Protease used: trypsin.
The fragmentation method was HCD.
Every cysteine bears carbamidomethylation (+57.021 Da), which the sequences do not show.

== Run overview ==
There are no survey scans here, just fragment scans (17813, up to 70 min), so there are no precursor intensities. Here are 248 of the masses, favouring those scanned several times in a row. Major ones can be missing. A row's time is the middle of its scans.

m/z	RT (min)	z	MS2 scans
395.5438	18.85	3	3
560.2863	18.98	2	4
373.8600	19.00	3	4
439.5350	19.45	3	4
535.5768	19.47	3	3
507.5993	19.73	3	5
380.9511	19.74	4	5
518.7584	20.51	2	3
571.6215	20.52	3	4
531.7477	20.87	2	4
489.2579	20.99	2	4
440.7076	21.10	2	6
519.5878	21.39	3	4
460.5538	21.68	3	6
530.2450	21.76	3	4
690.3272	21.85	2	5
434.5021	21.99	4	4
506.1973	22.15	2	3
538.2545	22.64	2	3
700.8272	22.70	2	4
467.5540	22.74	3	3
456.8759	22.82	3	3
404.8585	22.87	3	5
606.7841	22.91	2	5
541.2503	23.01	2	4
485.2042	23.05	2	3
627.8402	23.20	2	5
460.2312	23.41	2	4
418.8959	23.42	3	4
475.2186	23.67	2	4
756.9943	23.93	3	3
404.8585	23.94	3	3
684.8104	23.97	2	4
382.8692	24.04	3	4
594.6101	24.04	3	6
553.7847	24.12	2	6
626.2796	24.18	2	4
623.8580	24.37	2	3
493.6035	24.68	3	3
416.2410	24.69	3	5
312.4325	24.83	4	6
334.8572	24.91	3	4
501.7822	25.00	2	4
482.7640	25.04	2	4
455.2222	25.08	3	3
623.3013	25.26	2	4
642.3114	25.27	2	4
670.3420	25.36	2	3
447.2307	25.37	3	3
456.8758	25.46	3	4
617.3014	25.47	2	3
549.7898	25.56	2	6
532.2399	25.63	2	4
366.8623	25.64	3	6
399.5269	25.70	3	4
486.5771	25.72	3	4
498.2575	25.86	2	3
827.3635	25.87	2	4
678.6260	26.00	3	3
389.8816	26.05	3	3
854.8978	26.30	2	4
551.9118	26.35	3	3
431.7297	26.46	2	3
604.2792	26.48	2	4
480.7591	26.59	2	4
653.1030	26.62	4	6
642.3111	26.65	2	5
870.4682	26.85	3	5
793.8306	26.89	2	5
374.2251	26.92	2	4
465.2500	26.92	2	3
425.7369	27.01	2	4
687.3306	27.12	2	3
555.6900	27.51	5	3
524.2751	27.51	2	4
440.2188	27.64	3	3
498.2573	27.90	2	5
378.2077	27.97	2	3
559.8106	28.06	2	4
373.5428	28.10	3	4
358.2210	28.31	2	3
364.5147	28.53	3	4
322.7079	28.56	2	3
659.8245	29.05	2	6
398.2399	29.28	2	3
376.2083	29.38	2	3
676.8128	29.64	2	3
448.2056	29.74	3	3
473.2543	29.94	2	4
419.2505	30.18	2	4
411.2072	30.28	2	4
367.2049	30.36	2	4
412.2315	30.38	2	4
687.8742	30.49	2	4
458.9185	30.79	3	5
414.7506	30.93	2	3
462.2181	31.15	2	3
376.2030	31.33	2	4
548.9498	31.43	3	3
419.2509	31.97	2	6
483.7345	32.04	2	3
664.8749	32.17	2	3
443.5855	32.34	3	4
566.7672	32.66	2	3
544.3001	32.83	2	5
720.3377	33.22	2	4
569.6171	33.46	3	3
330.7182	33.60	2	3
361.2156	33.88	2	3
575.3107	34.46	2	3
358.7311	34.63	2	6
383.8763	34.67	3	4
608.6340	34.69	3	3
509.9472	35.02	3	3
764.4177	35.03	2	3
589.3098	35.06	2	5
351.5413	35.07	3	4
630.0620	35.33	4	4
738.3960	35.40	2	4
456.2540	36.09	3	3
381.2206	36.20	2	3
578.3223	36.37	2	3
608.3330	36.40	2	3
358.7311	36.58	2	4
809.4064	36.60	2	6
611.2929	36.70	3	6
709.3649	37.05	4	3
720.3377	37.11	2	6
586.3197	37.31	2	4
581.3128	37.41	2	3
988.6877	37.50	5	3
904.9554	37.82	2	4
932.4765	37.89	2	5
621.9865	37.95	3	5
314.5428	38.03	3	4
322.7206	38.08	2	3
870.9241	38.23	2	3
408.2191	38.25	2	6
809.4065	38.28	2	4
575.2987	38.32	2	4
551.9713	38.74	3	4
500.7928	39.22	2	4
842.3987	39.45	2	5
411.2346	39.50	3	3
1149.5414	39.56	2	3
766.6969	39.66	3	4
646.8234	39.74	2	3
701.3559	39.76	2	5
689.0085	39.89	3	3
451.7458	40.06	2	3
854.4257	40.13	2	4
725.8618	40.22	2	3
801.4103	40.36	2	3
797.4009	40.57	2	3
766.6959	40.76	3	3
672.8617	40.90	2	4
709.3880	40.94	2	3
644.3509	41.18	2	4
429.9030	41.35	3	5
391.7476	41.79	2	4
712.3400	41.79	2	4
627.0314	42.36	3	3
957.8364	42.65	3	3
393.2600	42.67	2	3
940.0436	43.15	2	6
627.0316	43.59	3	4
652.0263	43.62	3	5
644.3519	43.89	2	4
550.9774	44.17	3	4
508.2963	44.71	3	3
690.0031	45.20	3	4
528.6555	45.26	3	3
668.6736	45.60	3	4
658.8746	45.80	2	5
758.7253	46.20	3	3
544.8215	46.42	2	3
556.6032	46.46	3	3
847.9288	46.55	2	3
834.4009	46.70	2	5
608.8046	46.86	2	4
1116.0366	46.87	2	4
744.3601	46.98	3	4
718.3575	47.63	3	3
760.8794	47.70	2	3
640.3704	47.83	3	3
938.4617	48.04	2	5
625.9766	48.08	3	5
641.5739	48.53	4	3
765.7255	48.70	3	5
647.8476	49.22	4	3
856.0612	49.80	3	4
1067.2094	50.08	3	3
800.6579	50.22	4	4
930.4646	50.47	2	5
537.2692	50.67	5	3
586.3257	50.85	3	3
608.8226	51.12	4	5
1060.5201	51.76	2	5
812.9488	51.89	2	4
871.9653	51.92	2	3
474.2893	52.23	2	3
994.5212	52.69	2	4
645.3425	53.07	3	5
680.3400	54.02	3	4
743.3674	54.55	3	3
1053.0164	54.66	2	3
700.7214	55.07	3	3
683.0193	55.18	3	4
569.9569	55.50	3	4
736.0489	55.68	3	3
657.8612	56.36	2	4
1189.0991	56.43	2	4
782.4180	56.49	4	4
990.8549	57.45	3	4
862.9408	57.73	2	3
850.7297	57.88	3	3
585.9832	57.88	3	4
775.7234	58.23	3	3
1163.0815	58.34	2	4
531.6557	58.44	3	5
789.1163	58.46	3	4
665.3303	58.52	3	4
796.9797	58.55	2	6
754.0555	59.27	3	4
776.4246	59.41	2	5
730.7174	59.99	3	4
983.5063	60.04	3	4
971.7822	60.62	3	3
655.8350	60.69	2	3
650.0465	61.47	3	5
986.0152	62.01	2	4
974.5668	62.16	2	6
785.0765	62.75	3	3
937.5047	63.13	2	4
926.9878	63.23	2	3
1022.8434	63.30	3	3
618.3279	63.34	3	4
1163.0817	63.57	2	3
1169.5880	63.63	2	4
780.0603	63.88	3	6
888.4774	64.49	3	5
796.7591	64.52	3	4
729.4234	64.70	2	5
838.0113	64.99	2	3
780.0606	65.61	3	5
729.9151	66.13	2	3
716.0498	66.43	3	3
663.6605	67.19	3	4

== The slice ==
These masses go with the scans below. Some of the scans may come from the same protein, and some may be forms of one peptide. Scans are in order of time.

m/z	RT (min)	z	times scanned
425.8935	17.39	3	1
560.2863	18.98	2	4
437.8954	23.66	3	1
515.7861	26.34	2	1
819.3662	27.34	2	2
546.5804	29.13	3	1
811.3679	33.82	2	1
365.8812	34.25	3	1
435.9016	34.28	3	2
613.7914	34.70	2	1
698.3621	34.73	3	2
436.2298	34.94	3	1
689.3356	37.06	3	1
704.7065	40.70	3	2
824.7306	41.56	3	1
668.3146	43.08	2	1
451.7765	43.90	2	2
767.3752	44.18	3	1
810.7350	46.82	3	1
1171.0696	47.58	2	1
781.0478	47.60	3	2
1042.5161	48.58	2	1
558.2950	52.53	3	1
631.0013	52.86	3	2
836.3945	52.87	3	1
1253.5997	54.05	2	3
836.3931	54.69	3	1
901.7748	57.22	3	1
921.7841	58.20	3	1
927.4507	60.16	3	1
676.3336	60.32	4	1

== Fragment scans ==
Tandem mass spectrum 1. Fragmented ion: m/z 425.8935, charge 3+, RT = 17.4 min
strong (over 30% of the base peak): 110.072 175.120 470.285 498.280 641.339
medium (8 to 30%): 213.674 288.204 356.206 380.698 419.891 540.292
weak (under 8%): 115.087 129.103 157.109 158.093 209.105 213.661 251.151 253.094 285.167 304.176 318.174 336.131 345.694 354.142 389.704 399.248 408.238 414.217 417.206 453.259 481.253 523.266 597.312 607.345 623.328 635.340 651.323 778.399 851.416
Suggested sequence: RQAAAHTDHLR (prob. 99%)
Peaks accounted for: 110.072: imm. H, 498.280: b(5), 470.285: a(5), 641.339: y(5), 175.120: y(1), 540.292: y(4), 356.206: b(3), 419.891: p-18^3, 380.698: y(6)-18^2, 288.204: y(2), 354.142: HTD internal, 623.328: y(5)-18, 481.253: b(5)-17, 209.105: AH internal, 318.174: b(6)^2, 778.399: y(6), 157.109: y(1)-18, 635.340: b(6), 607.345: a(6), 408.238: y(3)-17, 251.151: HL internal, 417.206: b(8)-18^2, 285.167: b(2), 389.704: y(6)^2, 158.093: y(1)-17, 851.416: b(8), 253.094: DH internal, 523.266: y(4)-17, 336.131: HTD-18 internal

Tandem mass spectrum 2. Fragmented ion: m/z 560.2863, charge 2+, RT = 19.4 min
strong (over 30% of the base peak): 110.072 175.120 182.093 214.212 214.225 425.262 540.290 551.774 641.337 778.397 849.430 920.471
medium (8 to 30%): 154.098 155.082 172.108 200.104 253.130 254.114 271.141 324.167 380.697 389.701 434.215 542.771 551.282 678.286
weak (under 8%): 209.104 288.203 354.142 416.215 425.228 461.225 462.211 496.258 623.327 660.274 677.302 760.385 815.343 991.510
Against scan 1, the neutral mass is about 156.10 Da lighter. Recurring here: scan 1's y(1), y(2), y(4), y(5), y(6) and y(6)^2. Moved by the same mass: scan 1's b(3) to 200.104 (b(2) here).
Suggested sequence: QAAAHTDHLR (prob. 99%)
Peaks accounted for: 425.262: y(3), 641.337: y(5), 778.397: y(6), 175.120: y(1), 110.072: imm. H, 920.471: y(8), 849.430: y(7), 551.774: p-17^2, 540.290: y(4), 182.093: b(2)-18, 551.282: p-18^2, 172.108: a(2), 200.104: b(2), 380.697: y(6)-18^2, 254.114: b(3)-17, 271.141: b(3), 324.167: b(4)-18, 678.286: b(7)-17, 389.701: y(6)^2, 253.130: b(3)-18, 462.211: b(5)-17, 354.142: HTD internal, 496.258: y(9)^2, 991.510: y(9), 677.302: b(7)-18, 416.215: y(7)-18^2, 760.385: y(6)-18, 209.104: AH internal, 623.327: y(5)-18, 288.203: y(2), 815.343: b(8)-17, 461.225: b(5)-18

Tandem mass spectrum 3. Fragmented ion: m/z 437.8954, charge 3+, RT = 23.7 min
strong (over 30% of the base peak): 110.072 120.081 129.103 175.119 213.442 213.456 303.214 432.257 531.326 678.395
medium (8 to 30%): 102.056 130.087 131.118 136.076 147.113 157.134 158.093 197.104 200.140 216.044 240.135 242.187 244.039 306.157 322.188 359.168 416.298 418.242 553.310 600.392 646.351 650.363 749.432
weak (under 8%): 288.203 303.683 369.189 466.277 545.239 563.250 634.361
Suggested sequence: KEGM(ox)TAFVEKR (prob. 99%)
Peaks accounted for: 303.214: y(2), 175.119: y(1), 678.395: y(5), 531.326: y(4), 120.081: imm. F, 432.257: y(3), 102.056: imm. E, 749.432: y(6), 240.135: b(2)-18, 158.093: y(1)-17, 545.239: b(5)-18, 563.250: b(5)

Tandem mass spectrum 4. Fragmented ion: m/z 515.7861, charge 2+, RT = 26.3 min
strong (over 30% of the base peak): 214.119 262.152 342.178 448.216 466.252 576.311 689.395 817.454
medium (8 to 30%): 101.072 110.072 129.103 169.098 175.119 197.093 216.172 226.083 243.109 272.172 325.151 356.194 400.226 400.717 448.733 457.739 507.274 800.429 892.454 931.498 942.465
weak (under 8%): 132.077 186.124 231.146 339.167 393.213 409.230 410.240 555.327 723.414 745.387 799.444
Suggested sequence: VNQLKGESR (prob. 99%)
Peaks accounted for: 448.216: y(4), 576.311: y(5), 689.395: y(6), 262.152: y(2), 342.178: b(3), 817.454: y(7), 466.252: y(8)^2, 214.119: b(2), 243.109: NQ internal, 101.072: imm. Q, 175.119: y(1), 400.717: y(7)-17^2, 400.226: y(7)-18^2, 931.498: y(8), 197.093: b(2)-17, 800.429: y(7)-17, 457.739: y(8)-17^2, 507.274: p-17^2, 325.151: b(3)-17, 356.194: NQL internal, 186.124: a(2), 409.230: y(7)^2, 799.444: y(7)-18

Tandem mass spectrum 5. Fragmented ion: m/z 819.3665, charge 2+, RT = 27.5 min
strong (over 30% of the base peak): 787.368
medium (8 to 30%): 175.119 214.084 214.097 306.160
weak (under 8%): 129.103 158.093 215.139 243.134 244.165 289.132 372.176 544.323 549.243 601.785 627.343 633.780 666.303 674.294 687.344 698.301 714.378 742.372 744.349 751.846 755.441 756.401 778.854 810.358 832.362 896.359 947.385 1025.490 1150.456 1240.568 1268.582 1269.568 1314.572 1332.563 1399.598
Suggested sequence: IEEVRDAM(ox)ENEMR (prob. 99%)
Peaks accounted for: 787.368: p-64^2, 306.160: y(2), 175.119: y(1), 742.372: b(6), 601.785: y(10)-64^2, 243.134: b(2), 832.362: y(7)-64, 372.176: b(3), 549.243: y(4), 810.358: p-18^2, 666.303: y(11)-64^2, 289.132: y(2)-17, 633.780: y(10)^2, 1332.563: b(11), 947.385: y(8)-64, 714.378: a(6), 215.139: a(2), 158.093: y(1)-17, 698.301: y(11)^2, 627.343: b(5), 1025.490: b(9)-64, 1150.456: y(9)-17, 1314.572: b(11)-18, 896.359: y(7)

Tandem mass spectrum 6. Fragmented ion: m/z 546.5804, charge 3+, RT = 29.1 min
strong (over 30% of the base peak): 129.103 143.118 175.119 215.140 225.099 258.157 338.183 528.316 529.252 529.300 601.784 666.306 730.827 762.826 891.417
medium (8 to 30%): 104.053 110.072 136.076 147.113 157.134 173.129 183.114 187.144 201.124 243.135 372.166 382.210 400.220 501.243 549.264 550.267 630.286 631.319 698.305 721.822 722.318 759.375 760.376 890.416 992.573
Same neutral mass as scan 5, at another charge, but 2 min later. Shared peaks include that scan's b(2), y(1) and y(11)^2.
Suggested sequence: IEEVRDAM(ox)ENEMR (prob. 75%); alternatively IEEVRDAMENEM(ox)R (prob. 15%)
Peaks accounted for (best match): 175.119: y(1), 730.827: y(12)-64^2, 215.140: a(2), 666.306: y(11)-64^2, 762.826: y(12)^2, 243.135: b(2), 698.305: y(11)^2, 104.053: imm. M

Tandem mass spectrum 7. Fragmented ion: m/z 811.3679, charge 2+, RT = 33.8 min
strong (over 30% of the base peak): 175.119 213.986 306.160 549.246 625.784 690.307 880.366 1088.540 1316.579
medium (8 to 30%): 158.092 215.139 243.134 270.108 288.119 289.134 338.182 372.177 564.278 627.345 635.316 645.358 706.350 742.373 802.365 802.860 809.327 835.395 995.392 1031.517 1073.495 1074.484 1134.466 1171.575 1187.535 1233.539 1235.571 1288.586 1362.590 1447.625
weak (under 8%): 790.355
Relative to scan 5, the neutral mass is about 16.00 Da lighter. The peaks in common include that scan's b(2), b(3), b(5), b(6), y(1), y(2) and y(4). Shifted by that mass, divided by the ion's charge: that scan's b(11) to 1316.579, y(7) to 880.366, y(10)^2 to 625.784, y(11)^2 to 690.307.
Suggested sequence: IEEVRDAMENEMR (prob. 99%)
Peaks accounted for: 306.160: y(2), 625.784: y(10)^2, 175.119: y(1), 1316.579: b(11), 880.366: y(7), 549.246: y(4), 690.307: y(11)^2, 995.392: y(8), 243.134: b(2), 742.373: b(6), 1073.495: b(9), 1288.586: a(11), 372.177: b(3), 215.139: a(2), 802.860: p-17^2, 1134.466: y(9)-17, 289.134: y(2)-17, 802.365: p-18^2, 1362.590: y(11)-17, 1447.625: b(12), 809.327: y(6), 1233.539: y(10)-17, 1187.535: b(10), 158.092: y(1)-17, 627.345: b(5)
Further peaks fit a co-eluting peptide: ASEVM(ox)GPVEAAPEYR/2 at m/z 811.38, with 288.119: b(3), 338.182: y(2), 564.278: y(4), 635.316: y(5), 706.350: y(6), 835.395: y(7), 1031.517: y(9), 1088.540: y(10), 1235.571: y(11)

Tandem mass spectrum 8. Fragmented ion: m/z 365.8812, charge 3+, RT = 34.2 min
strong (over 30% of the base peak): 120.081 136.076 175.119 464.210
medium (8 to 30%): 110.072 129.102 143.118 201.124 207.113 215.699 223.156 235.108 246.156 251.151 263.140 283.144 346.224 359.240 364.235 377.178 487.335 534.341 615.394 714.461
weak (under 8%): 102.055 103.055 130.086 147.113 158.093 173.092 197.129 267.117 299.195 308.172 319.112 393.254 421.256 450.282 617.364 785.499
Suggested sequence: FYAVQKLAR (prob. 99%)
Peaks accounted for: 120.081: imm. F, 136.076: imm. Y, 175.119: y(1), 615.394: y(5), 487.335: y(4), 235.108: YA internal, 283.144: a(2), 207.113: YA-28 internal, 359.240: y(3), 714.461: y(6), 246.156: y(2), 393.254: y(7)^2, 158.093: y(1)-17, 785.499: y(7)
Further peaks fit a co-eluting peptide: HLLIGVSSDR/3 at m/z 366.21, with 251.151: b(2), 364.235: b(3), 377.178: y(3), 464.210: y(4), 534.341: b(5)

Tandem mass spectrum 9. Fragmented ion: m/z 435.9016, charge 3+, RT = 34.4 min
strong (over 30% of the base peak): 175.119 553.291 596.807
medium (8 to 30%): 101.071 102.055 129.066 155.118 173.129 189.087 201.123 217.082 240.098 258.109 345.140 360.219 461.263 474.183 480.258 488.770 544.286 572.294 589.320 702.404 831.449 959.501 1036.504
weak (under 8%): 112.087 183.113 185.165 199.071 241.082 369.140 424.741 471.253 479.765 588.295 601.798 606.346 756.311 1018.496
Suggested sequence: LSEQELQFRR (prob. 99%)
Peaks accounted for: 596.807: y(9)^2, 175.119: y(1), 553.291: y(8)^2, 173.129: a(2), 488.770: y(7)^2, 702.404: y(5)-17, 360.219: y(5)^2, 461.263: y(3)-17, 589.320: y(4)-17, 189.087: SE-28 internal, 240.098: EQ-18 internal, 480.258: y(7)-17^2, 831.449: y(6)-17, 101.071: imm. Q, 217.082: SE internal, 544.286: y(8)-18^2, 258.109: EQ internal, 201.123: b(2), 959.501: y(7)-17, 102.055: imm. E, 474.183: SEQE internal, 345.140: SEQ internal, 606.346: y(4), 112.087: imm. R-17, 424.741: y(6)^2, 479.765: y(7)-18^2, 183.113: b(2)-18, 588.295: y(9)-17^2, 199.071: SE-18 internal

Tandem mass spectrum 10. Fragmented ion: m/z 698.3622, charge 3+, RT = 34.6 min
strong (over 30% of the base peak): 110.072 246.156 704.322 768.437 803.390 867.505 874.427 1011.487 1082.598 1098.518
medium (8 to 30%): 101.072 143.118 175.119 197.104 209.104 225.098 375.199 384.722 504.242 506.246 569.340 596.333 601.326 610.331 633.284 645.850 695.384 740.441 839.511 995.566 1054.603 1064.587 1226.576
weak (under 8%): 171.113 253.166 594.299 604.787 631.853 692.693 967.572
Suggested sequence: LRGIEQAVQSHAVAEEEAR (prob. 99%)
Peaks accounted for: 874.427: y(8), 803.390: y(7), 704.322: y(6), 246.156: y(2), 110.072: imm. H, 768.437: b(7), 1098.518: y(10), 1082.598: b(10), 867.505: b(8), 1011.487: y(9), 645.850: b(12)^2, 995.566: b(9), 506.246: y(9)^2, 610.331: b(11)^2, 504.242: y(4), 1226.576: y(11), 633.284: y(5), 175.119: y(1), 1064.587: b(10)-18, 839.511: a(8), 197.104: SH-28 internal, 1054.603: a(10), 601.326: b(11)-18^2, 375.199: y(3), 569.340: b(5), 225.098: SH internal, 695.384: b(13)^2, 740.441: a(7), 209.104: HA internal, 384.722: b(7)^2, 101.072: imm. Q, 143.118: GI-28 internal, 253.166: b(2)-17, 604.787: y(11)-18^2, 171.113: GI internal, 967.572: a(9), 692.693: p-17^3

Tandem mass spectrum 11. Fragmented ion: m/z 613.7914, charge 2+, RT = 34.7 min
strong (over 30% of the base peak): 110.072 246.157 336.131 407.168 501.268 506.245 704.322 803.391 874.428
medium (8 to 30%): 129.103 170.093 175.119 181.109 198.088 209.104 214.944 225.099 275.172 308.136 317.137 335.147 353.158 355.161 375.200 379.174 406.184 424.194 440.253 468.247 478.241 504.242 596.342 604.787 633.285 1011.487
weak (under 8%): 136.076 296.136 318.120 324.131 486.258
Against scan 10, this peptide measures about 866.50 Da lighter. The peaks in common include scan 10's y(3), y(4), y(5), y(6), y(7), y(8), y(9) and y(9)^2.
Suggested sequence: QSHAVAEEEAR (prob. 99%)
Peaks accounted for: 874.428: y(8), 803.391: y(7), 704.322: y(6), 110.072: imm. H, 246.157: y(2), 336.131: b(3)-17, 407.168: b(4)-17, 506.245: y(9)^2, 209.104: HA internal, 175.119: y(1), 1011.487: y(9), 604.787: p-18^2, 198.088: b(2)-18, 335.147: b(3)-18, 504.242: y(4), 633.285: y(5), 406.184: b(4)-18, 353.158: b(3), 225.099: SH internal, 375.200: y(3), 181.109: HA-28 internal, 424.194: b(4), 296.136: SHA internal

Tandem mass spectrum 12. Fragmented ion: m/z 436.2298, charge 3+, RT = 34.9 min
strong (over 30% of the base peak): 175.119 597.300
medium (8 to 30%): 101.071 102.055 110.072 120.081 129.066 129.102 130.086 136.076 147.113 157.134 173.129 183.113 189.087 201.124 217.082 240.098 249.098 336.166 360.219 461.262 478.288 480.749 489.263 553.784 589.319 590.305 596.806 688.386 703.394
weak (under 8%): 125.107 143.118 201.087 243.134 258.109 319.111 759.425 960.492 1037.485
Relative to scan 9, this peptide measures about 0.98 Da heavier. The peaks in common include scan 9's b(2) and y(1). Moved by the same mass, divided by the ion's charge: that scan's y(7)^2 to 489.263, y(8)^2 to 553.784, y(9)^2 to 597.300.
Suggested sequence: LSEQELQ(deam)FRR (prob. 55%); alternatively LSEQ(deam)ELQFRR (prob. 40%)
Peaks accounted for (best match): 597.300: y(9)^2, 175.119: y(1), 553.784: y(8)^2, 173.129: a(2), 120.081: imm. F, 489.263: y(7)^2, 217.082: SE internal, 461.262: y(3)-17, 201.124: b(2), 189.087: SE-28 internal, 183.113: b(2)-18, 101.071: imm. Q, 240.098: EQ-18 internal, 590.305: y(4)-17, 703.394: y(5)-17, 480.749: y(7)-17^2, 589.319: y(4)-18, 102.055: imm. E, 478.288: y(3), 258.109: EQ internal, 243.134: EL internal, 960.492: y(7)-17

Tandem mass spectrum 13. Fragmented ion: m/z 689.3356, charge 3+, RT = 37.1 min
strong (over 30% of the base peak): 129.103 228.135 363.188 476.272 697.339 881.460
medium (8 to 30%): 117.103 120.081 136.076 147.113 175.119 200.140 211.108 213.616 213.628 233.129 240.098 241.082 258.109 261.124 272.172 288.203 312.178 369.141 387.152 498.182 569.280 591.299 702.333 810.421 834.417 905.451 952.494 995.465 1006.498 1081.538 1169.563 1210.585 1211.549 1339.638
Suggested sequence: VQEQELKSEFEQN(deam)LSEK (prob. 98%)
Peaks accounted for: 129.103: y(1)-18, 228.135: b(2), 476.272: y(4), 363.188: y(3), 369.141: EQE-18 internal, 591.299: y(5), 1211.549: y(10), 200.140: a(2), 211.108: b(2)-17, 1339.638: y(11), 147.113: y(1), 387.152: EQE internal, 995.465: y(8), 120.081: imm. F, 702.333: y(6)-17

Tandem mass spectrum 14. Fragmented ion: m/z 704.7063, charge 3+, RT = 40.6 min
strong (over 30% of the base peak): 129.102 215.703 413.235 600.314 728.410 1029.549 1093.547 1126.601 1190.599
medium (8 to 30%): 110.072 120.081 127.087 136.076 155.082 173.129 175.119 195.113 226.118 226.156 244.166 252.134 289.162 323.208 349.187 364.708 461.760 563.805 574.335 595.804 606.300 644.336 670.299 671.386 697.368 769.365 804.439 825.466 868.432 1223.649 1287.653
Suggested sequence: KPPGPPPGPPPPQVVQM(ox)YGR (prob. 99%)
Peaks accounted for: 728.410: b(8), 1093.547: y(9), 1029.549: y(9)-64, 1190.599: y(10), 1126.601: y(10)-64, 413.235: b(9)^2, 226.156: b(2), 349.187: PPGP internal, 461.760: b(10)^2, 769.365: y(6), 825.466: b(9), 804.439: y(7)-64, 670.299: y(5), 175.119: y(1), 595.804: y(10)^2, 155.082: PG internal, 136.076: imm. Y, 671.386: b(7), 364.708: b(8)^2, 563.805: y(10)-64^2, 644.336: y(11)^2, 1287.653: y(11), 1223.649: y(11)-64, 868.432: y(7), 323.208: b(3), 574.335: b(6), 252.134: PPG internal, 606.300: y(5)-64, 127.087: PG-28 internal, 226.118: PQ internal, 195.113: PP internal

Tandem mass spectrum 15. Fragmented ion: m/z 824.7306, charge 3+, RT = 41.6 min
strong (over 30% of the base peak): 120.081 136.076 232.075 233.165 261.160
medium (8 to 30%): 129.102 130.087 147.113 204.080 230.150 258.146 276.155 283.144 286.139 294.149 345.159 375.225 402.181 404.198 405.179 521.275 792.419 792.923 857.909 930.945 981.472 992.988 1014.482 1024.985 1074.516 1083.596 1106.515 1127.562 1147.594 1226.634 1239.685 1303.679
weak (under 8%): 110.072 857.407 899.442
Suggested sequence: LFYSTFATDDRKEGM(ox)TAFVEK (prob. 90%)
Peaks accounted for: 233.165: a(2), 261.160: b(2), 120.081: imm. F, 136.076: imm. Y, 1074.516: y(19)-64^2, 1106.515: y(19)^2, 129.102: y(1)-18, 1024.985: y(18)^2, 147.113: y(1), 992.988: y(18)-64^2, 375.225: y(3), 857.909: y(15)^2 isotope, 276.155: y(2), 130.087: y(1)-17, 981.472: y(17)^2, 258.146: y(2)-18, 930.945: y(16)^2, 857.407: y(15)^2

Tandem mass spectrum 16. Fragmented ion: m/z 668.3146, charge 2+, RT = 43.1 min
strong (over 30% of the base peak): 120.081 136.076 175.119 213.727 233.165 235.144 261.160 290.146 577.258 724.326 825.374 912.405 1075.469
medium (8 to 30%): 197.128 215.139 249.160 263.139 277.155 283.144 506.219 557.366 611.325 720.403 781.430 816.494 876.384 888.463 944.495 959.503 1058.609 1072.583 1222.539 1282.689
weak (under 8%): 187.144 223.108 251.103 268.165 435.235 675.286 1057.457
Suggested sequence: LFYSTFATDDR (prob. 99%)
Peaks accounted for: 233.165: a(2), 136.076: imm. Y, 1075.469: y(9), 120.081: imm. F, 912.405: y(8), 290.146: y(2), 261.160: b(2), 175.119: y(1), 724.326: y(6), 825.374: y(7), 577.258: y(5), 506.219: y(4), 1222.539: y(10), 223.108: YS-28 internal, 1057.457: y(9)-18, 251.103: YS internal

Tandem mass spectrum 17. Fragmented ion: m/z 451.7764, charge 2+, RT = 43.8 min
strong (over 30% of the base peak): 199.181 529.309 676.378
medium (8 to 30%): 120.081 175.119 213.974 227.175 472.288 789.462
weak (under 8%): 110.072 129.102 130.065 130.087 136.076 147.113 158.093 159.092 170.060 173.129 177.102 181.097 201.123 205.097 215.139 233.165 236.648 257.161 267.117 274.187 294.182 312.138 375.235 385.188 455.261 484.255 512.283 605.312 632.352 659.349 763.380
Suggested sequence: LLFGPTVR (prob. 99%)
Peaks accounted for: 676.378: y(6), 199.181: a(2), 529.309: y(5), 120.081: imm. F, 227.175: b(2), 175.119: y(1), 472.288: y(4), 789.462: y(7), 236.648: y(4)^2, 659.349: y(6)-17, 512.283: y(5)-17, 455.261: y(4)-17, 375.235: y(3), 158.093: y(1)-17, 205.097: FG internal, 201.123: TV internal, 274.187: y(2), 173.129: TV-28 internal, 177.102: FG-28 internal, 257.161: y(2)-17

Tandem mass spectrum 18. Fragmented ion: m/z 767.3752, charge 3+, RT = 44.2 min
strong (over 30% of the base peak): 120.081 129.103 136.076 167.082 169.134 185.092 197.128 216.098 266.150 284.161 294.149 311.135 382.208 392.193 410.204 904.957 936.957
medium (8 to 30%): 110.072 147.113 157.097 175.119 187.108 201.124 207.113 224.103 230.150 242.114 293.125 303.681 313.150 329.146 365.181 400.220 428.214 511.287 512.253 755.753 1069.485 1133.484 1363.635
Suggested sequence: SGPSVPVSVQTKDDVYEAFM(ox)K (prob. 90%)
Peaks accounted for: 410.204: b(5)-18, 311.135: b(4)-18, 936.957: y(16)^2, 266.150: PSV-18 internal, 904.957: y(16)-64^2, 129.103: y(1)-18, 284.161: PSV internal, 136.076: imm. Y, 294.149: y(2), 120.081: imm. F, 147.113: y(1), 224.103: b(3)-18, 428.214: b(5), 512.253: y(4), 400.220: a(5), 329.146: b(4), 1069.485: y(9)-64, 230.150: y(2)-64, 242.114: b(3), 1133.484: y(9), 511.287: PVSVQ internal

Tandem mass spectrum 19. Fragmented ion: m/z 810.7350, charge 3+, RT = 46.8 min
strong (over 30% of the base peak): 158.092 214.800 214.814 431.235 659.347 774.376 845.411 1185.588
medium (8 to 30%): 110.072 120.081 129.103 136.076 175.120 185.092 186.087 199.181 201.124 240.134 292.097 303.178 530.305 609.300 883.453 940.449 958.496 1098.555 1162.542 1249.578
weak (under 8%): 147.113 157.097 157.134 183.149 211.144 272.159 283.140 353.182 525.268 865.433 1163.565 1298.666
Suggested sequence: NAPSPAATSSIAISGM(ox)IADEVQQR (prob. 99%)
Peaks accounted for: 845.411: y(7), 774.376: y(6), 158.092: a(2), 659.347: y(5), 1185.588: y(11)-64, 431.235: y(3), 958.496: y(8), 1249.578: y(11), 186.087: b(2), 175.120: y(1), 530.305: y(4), 1098.555: y(10)-64, 292.097: SGM(ox) internal, 303.178: y(2), 240.134: PAA internal, 185.092: PS internal, 1162.542: y(10), 201.124: SI internal, 609.300: b(7), 272.159: SIA internal, 353.182: APSP internal, 525.268: PSPAAT internal, 157.097: PS-28 internal, 283.140: b(3), 1298.666: y(12)-64

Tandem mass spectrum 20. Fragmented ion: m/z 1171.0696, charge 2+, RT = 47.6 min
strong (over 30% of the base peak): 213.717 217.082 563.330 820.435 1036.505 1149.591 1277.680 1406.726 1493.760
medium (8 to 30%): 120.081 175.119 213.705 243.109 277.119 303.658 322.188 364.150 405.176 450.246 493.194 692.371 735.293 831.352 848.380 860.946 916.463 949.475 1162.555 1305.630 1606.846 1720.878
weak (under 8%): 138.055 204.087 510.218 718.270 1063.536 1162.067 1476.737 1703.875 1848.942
Suggested sequence: SEFEQNLSEKLSEQELQFR (prob. 99%)
Peaks accounted for: 1036.505: y(8), 1493.760: y(12), 1149.591: y(9), 1277.680: y(10), 217.082: b(2), 1406.726: y(11), 820.435: y(6), 563.330: y(4), 277.119: EF internal, 949.475: y(7), 848.380: b(7), 450.246: y(3), 175.119: y(1), 692.371: y(5), 1606.846: y(13), 405.176: FEQ internal, 322.188: y(2), 364.150: b(3), 493.194: b(4), 1305.630: b(11), 1162.555: p-17^2, 120.081: imm. F, 1720.878: y(14), 916.463: y(15)-17^2, 860.946: y(14)^2, 243.109: QN internal, 735.293: b(6), 831.352: b(7)-17, 1162.067: p-18^2, 718.270: b(6)-17, 1848.942: y(15), 1476.737: y(12)-17

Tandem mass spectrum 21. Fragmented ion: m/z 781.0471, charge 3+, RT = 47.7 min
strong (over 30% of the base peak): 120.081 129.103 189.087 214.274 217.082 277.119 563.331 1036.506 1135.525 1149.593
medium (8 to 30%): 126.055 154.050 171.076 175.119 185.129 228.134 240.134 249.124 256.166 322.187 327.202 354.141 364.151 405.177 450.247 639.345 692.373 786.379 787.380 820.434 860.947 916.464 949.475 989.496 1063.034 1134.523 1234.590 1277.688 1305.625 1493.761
Same neutral mass as scan 20, at another charge and at about the same time. Recurring here: that scan's y(5), y(6), y(7), y(8), y(9), y(10), y(12) and y(14)^2.
Suggested sequence: SEFEQNLSEKLSEQELQFR (prob. 99%)
Peaks accounted for: 217.082: b(2), 189.087: a(2), 1036.506: y(8), 120.081: imm. F, 1149.593: y(9), 277.119: EF internal, 563.331: y(4), 820.434: y(6), 692.373: y(5), 175.119: y(1), 949.475: y(7), 450.247: y(3), 1493.761: y(12), 364.151: b(3), 249.124: EF-28 internal, 1063.034: y(17)^2, 1277.688: y(10), 860.947: y(14)^2, 228.134: NL internal, 322.187: y(2), 916.464: y(15)-17^2, 639.345: y(10)^2, 405.177: FEQ internal, 1305.625: b(11), 989.496: y(16)^2
Further peaks fit a co-eluting peptide: LAAAVSNFGYDLYR/2 at m/z 780.40, with 185.129: b(2), 256.166: b(3), 327.202: b(4), 786.379: y(6), 1134.523: y(9)

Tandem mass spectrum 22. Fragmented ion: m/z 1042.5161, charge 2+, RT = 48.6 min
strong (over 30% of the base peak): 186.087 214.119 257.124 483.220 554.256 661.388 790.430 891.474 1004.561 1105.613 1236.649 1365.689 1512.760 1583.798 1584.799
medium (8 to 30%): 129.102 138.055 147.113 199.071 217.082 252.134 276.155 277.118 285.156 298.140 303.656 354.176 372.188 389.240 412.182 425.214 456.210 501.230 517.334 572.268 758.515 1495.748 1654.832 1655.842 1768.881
Suggested sequence: ESVNAAFEMTLTEGSKLEK (prob. 99%)
Peaks accounted for: 1512.760: y(13), 483.220: b(5)-18, 661.388: y(6), 1236.649: y(11), 1105.613: y(10), 1365.689: y(12), 1584.799: y(14) isotope, 1583.798: y(14), 891.474: y(8), 1004.561: y(9), 214.119: VN internal, 790.430: y(7), 554.256: b(6)-18, 186.087: NA internal, 257.124: NAA internal, 199.071: b(2)-18, 298.140: b(3)-18, 501.230: b(5), 129.102: y(1)-18, 572.268: b(6), 1768.881: y(16), 1655.842: y(15) isotope, 1654.832: y(15), 412.182: b(4)-18, 277.118: FE internal, 389.240: y(3), 217.082: b(2), 285.156: VNA internal, 276.155: y(2), 147.113: y(1), 517.334: y(4), 1495.748: y(13)-17, 372.188: SVNA internal

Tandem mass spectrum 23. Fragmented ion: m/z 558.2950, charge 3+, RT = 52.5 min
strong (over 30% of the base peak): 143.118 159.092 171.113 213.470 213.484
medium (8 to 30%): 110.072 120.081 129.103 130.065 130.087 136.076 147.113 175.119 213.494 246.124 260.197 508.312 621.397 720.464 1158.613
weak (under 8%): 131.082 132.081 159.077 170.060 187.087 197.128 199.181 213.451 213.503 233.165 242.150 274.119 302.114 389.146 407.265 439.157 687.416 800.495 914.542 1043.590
Suggested sequence: GLASWDEGHVLTFLK (prob. 99%)
Peaks accounted for: 143.118: a(2), 171.113: b(2), 159.092: imm. W, 129.103: y(1)-18, 120.081: imm. F, 147.113: y(1), 130.087: y(1)-17, 260.197: y(2), 110.072: imm. H, 508.312: y(4), 246.124: SW-28 internal, 621.397: y(5), 1158.613: y(10), 720.464: y(6), 914.542: y(8), 131.082: AS-28 internal, 159.077: AS internal, 274.119: SW internal, 439.157: DEGH internal, 407.265: y(3), 242.150: b(3), 302.114: WD internal, 1043.590: y(9), 389.146: SWD internal

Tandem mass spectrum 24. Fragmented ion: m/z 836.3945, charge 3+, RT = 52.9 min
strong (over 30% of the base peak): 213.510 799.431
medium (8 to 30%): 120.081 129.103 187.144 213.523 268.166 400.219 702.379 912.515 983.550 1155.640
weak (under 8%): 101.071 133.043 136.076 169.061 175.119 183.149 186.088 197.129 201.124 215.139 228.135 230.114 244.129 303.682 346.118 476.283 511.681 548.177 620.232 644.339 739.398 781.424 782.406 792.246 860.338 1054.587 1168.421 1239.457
Suggested sequence: ANCSDN(deam)EFTQALTAAIPPESLTR (prob. 95%)
Peaks accounted for: 799.431: y(7), 983.550: y(9), 400.219: y(7)^2, 912.515: y(8), 187.144: LT-28 internal, 702.379: y(6), 1155.640: y(11), 120.081: imm. F, 346.118: b(3), 792.246: b(7), 1054.587: y(10), 175.119: y(1), 1239.457: b(11), 782.406: y(7)-17, 476.283: y(4), 197.129: LT-18 internal, 1168.421: b(10), 215.139: LT internal, 133.043: imm. C(cam), 244.129: TAA internal, 781.424: y(7)-18, 101.071: imm. Q, 186.088: b(2), 548.177: b(5), 230.114: TQ internal, 201.124: SL internal, 169.061: b(2)-17

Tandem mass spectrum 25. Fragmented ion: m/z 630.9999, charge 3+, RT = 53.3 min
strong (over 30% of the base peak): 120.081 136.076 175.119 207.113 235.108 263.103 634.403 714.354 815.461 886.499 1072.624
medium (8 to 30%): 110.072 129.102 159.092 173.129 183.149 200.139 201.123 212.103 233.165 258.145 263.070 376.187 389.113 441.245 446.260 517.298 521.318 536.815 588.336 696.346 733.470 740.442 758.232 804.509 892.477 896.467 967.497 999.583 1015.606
Suggested sequence: M(ox)DGSIWLGPNAVLAFKR (prob. 99%)
Peaks accounted for: 120.081: imm. F, 634.403: y(5), 175.119: y(1), 1072.624: y(10), 733.470: y(6), 521.318: y(4), 263.070: b(2), 159.092: imm. W, 1015.606: y(9), 804.509: y(7), 389.113: b(4)-18, 258.145: GSI internal, 536.815: y(10)^2

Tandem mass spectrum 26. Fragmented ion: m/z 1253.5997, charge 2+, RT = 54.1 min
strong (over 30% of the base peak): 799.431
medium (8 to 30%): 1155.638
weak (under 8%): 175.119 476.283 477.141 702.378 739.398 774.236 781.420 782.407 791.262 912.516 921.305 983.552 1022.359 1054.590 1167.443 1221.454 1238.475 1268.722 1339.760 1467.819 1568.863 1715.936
Compared with scan 24, this peptide measures about 0.98 Da lighter. Recurring here: that scan's y(1), y(4), y(6), y(7), y(8), y(9), y(10) and y(11). Moved by the same mass: scan 24's b(7) to 791.262, b(10) to 1167.443, b(11) to 1238.475.
Suggested sequence: ANCSDNEFTQALTAAIPPESLTR (prob. 99%)
Peaks accounted for: 799.431: y(7), 1155.638: y(11), 983.552: y(9), 912.516: y(8), 1054.590: y(10), 476.283: y(4), 1268.722: y(12), 1339.760: y(13), 1568.863: y(15), 782.407: y(7)-17, 702.378: y(6), 1467.819: y(14), 781.420: y(7)-18, 1715.936: y(16), 774.236: b(7)-17, 1238.475: b(11), 791.262: b(7), 1221.454: b(11)-17, 921.305: b(8)-17, 175.119: y(1), 1022.359: b(9)-17, 1167.443: b(10), 477.141: NCSD internal

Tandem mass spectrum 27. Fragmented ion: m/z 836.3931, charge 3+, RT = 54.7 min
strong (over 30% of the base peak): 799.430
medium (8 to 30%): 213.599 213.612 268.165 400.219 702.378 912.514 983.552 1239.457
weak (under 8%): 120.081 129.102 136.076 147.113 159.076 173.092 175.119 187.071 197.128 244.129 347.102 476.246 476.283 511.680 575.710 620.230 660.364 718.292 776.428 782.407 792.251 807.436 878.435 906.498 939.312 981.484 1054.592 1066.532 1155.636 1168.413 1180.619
Same precursor as scan 24, but 2 min later. A modification may sit on another residue here, which would move the fragments between the two sites. Recurring here: that scan's y(4), y(6), y(7), y(7)^2, y(8), y(9), y(10) and y(11).
Suggested sequence: AN(deam)CSDNEFTQALTAAIPPESLTR (prob. 95%)
Peaks accounted for: 799.430: y(7), 400.219: y(7)^2, 912.514: y(8), 983.552: y(9), 1239.457: b(11), 702.378: y(6), 120.081: imm. F, 1155.636: y(11), 1054.592: y(10), 1168.413: b(10), 776.428: y(15)-17^2, 792.251: b(7), 782.407: y(7)-17, 939.312: b(8), 347.102: b(3), 244.129: TAA internal, 476.283: y(4), 173.092: TA internal, 187.071: b(2), 175.119: y(1), 159.076: a(2)

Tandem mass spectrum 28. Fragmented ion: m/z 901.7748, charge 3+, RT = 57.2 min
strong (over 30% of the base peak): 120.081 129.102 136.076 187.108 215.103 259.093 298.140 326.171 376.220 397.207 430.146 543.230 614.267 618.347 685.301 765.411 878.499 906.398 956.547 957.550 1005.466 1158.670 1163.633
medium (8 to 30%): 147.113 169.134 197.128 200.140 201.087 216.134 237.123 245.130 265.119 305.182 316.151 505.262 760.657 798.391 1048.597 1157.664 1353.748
Suggested sequence: DVTYEEAKQFAEEN(deam)GLLFLEASAK (prob. 90%)
Peaks accounted for: 187.108: a(2), 765.411: y(7), 878.499: y(8), 120.081: imm. F, 136.076: imm. Y, 129.102: y(1)-18, 215.103: b(2), 1163.633: y(11), 298.140: b(3)-18, 376.220: y(4), 618.347: y(6), 316.151: b(3), 147.113: y(1), 305.182: y(3), 200.140: y(2)-18, 1048.597: y(10), 505.262: y(5)

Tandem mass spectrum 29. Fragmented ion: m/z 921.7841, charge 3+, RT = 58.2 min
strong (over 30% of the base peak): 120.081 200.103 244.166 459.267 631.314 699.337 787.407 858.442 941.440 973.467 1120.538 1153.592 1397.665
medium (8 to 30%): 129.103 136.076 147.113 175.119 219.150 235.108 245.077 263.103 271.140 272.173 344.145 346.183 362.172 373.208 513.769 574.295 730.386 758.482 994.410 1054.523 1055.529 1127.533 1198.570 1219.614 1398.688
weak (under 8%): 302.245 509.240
Suggested sequence: AQALDRDGNLVEDFVFDAGVGDIGNR (prob. 99%)
Peaks accounted for: 459.267: y(4), 1120.538: y(11), 787.407: y(8), 858.442: y(9), 631.314: y(6), 120.081: imm. F, 973.467: y(10), 1153.592: b(11), 1397.665: b(13), 200.103: b(2), 699.337: b(13)^2, 941.440: b(9), 1055.529: b(10) isotope, 346.183: y(3), 1054.523: b(10), 1219.614: y(12), 574.295: y(5), 730.386: y(7), 175.119: y(1), 263.103: DF internal, 344.145: VED internal, 362.172: DFV internal, 235.108: DF-28 internal, 245.077: ED internal, 271.140: b(3), 509.240: DFVF internal

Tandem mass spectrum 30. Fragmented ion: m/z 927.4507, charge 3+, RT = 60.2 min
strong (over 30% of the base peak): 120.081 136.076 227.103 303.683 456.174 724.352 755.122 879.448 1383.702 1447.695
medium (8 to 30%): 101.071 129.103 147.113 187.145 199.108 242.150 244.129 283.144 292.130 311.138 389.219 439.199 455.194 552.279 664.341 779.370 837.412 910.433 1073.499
Suggested sequence: LQYDVYQYFLPENDLTEEM(ox)LLK (prob. 90%)
Peaks accounted for: 136.076: imm. Y, 120.081: imm. F, 879.448: y(7), 1383.702: y(12)-64, 456.174: PEND internal, 1447.695: y(12), 227.103: PE internal, 724.352: y(12)^2, 242.150: b(2), 199.108: PE-28 internal, 283.144: YF-28 internal, 910.433: b(7), 292.130: QY internal, 129.103: y(1)-18, 187.145: y(3)^2, 1073.499: b(8), 455.194: YQY internal, 101.071: imm. Q, 147.113: y(1), 311.138: YF internal, 552.279: QYFL internal, 439.199: QYF internal

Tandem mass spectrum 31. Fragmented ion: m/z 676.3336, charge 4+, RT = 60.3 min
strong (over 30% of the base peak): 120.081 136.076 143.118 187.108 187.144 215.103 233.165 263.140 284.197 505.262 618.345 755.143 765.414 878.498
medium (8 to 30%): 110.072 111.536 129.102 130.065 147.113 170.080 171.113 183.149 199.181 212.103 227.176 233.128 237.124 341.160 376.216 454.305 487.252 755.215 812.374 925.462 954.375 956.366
Relative to scan 28, the neutral mass is about 1.00 Da lighter. Shared peaks include scan 28's b(2), y(1), y(4), y(5), y(6), y(7) and y(8).
Suggested sequence: DVTYEEAKQFAEENGLLFLEASAK (prob. 90%)
Peaks accounted for: 187.108: a(2), 120.081: imm. F, 136.076: imm. Y, 284.197: GLL internal, 765.414: y(7), 143.118: GL-28 internal, 215.103: b(2), 618.345: y(6), 505.262: y(5), 878.498: y(8), 376.216: y(4), 129.102: y(1)-18, 171.113: GL internal, 147.113: y(1), 487.252: y(5)-18, 199.181: LL-28 internal, 227.176: LL internal

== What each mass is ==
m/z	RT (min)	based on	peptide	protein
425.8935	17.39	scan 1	RQAAAHTDHLR	IMMT
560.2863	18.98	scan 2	QAAAHTDHLR	IMMT
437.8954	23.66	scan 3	KEGM(ox)TAFVEKR	ECHS1
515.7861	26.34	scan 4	VNQLKGESR	IMMT
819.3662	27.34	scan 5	IEEVRDAM(ox)ENEMR	IMMT
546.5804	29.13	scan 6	IEEVRDAM(ox)ENEMR (site uncertain)	IMMT
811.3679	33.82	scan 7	IEEVRDAMENEMR	IMMT
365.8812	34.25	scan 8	FYAVQKLAR	IMMT
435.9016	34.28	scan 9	LSEQELQFRR	IMMT
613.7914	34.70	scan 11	QSHAVAEEEAR	IMMT
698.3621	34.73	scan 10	LRGIEQAVQSHAVAEEEAR	IMMT
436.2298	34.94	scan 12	LSEQELQ(deam)FRR (site uncertain)	IMMT
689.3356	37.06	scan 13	VQEQELKSEFEQN(deam)LSEK	IMMT
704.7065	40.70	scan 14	KPPGPPPGPPPPQVVQM(ox)YGR	WBP11
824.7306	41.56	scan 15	LFYSTFATDDRKEGM(ox)TAFVEK	ECHS1
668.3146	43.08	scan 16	LFYSTFATDDR	ECHS1
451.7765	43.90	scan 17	LLFGPTVR	MRPS2
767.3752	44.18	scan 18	SGPSVPVSVQTKDDVYEAFM(ox)K	WBP11
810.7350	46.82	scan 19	NAPSPAATSSIAISGM(ox)IADEVQQR	L2HGDH
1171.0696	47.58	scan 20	SEFEQNLSEKLSEQELQFR	IMMT
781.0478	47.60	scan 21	SEFEQNLSEKLSEQELQFR	IMMT
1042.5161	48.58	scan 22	ESVNAAFEMTLTEGSKLEK	ECHS1
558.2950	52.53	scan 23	GLASWDEGHVLTFLK	QSOX2
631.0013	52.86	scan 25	M(ox)DGSIWLGPNAVLAFKR	L2HGDH
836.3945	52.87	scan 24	ANCSDN(deam)EFTQALTAAIPPESLTR	IMMT
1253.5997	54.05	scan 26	ANCSDNEFTQALTAAIPPESLTR	IMMT
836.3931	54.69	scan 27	AN(deam)CSDNEFTQALTAAIPPESLTR	IMMT
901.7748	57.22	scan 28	DVTYEEAKQFAEEN(deam)GLLFLEASAK	RAB14
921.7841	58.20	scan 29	AQALDRDGNLVEDFVFDAGVGDIGNR	L2HGDH
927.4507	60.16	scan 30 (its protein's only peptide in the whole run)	LQYDVYQYFLPENDLTEEM(ox)LLK	TM7SF3 (rests on one peptide)
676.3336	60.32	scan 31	DVTYEEAKQFAEENGLLFLEASAK	RAB14

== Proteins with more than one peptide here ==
- Scans 1, 2, 4, 5, 6, 7, 8, 9, 10, 11, 12, 13, 20, 21, 24, 26 and 27: 11 peptides of MICOS complex subunit MIC60 (IMMT, Q16891, Homo sapiens). These scans cover residues 468-480, 485-495, 500-526, 546-564, 601-623, 635-643 and 710-718 of its 758 residues.
- Scans 3, 15, 16 and 22: 4 peptides of Enoyl-CoA hydratase, mitochondrial (ECHS1, P30084, Homo sapiens). These scans cover residues 242-260 and 262-283 of its 290 residues.
- Scans 14 and 18: 2 peptides of WW domain-binding protein 11 (WBP11, Q9Y2W2, Homo sapiens). These scans cover residues 198-217 and 615-635 of its 641 residues.
- Scans 19, 25 and 29: 3 peptides of L-2-hydroxyglutarate dehydrogenase, mitochondrial (L2HGDH, Q9H9P8, Homo sapiens). These scans cover residues 319-335, 406-431 and 437-460 of its 463 residues.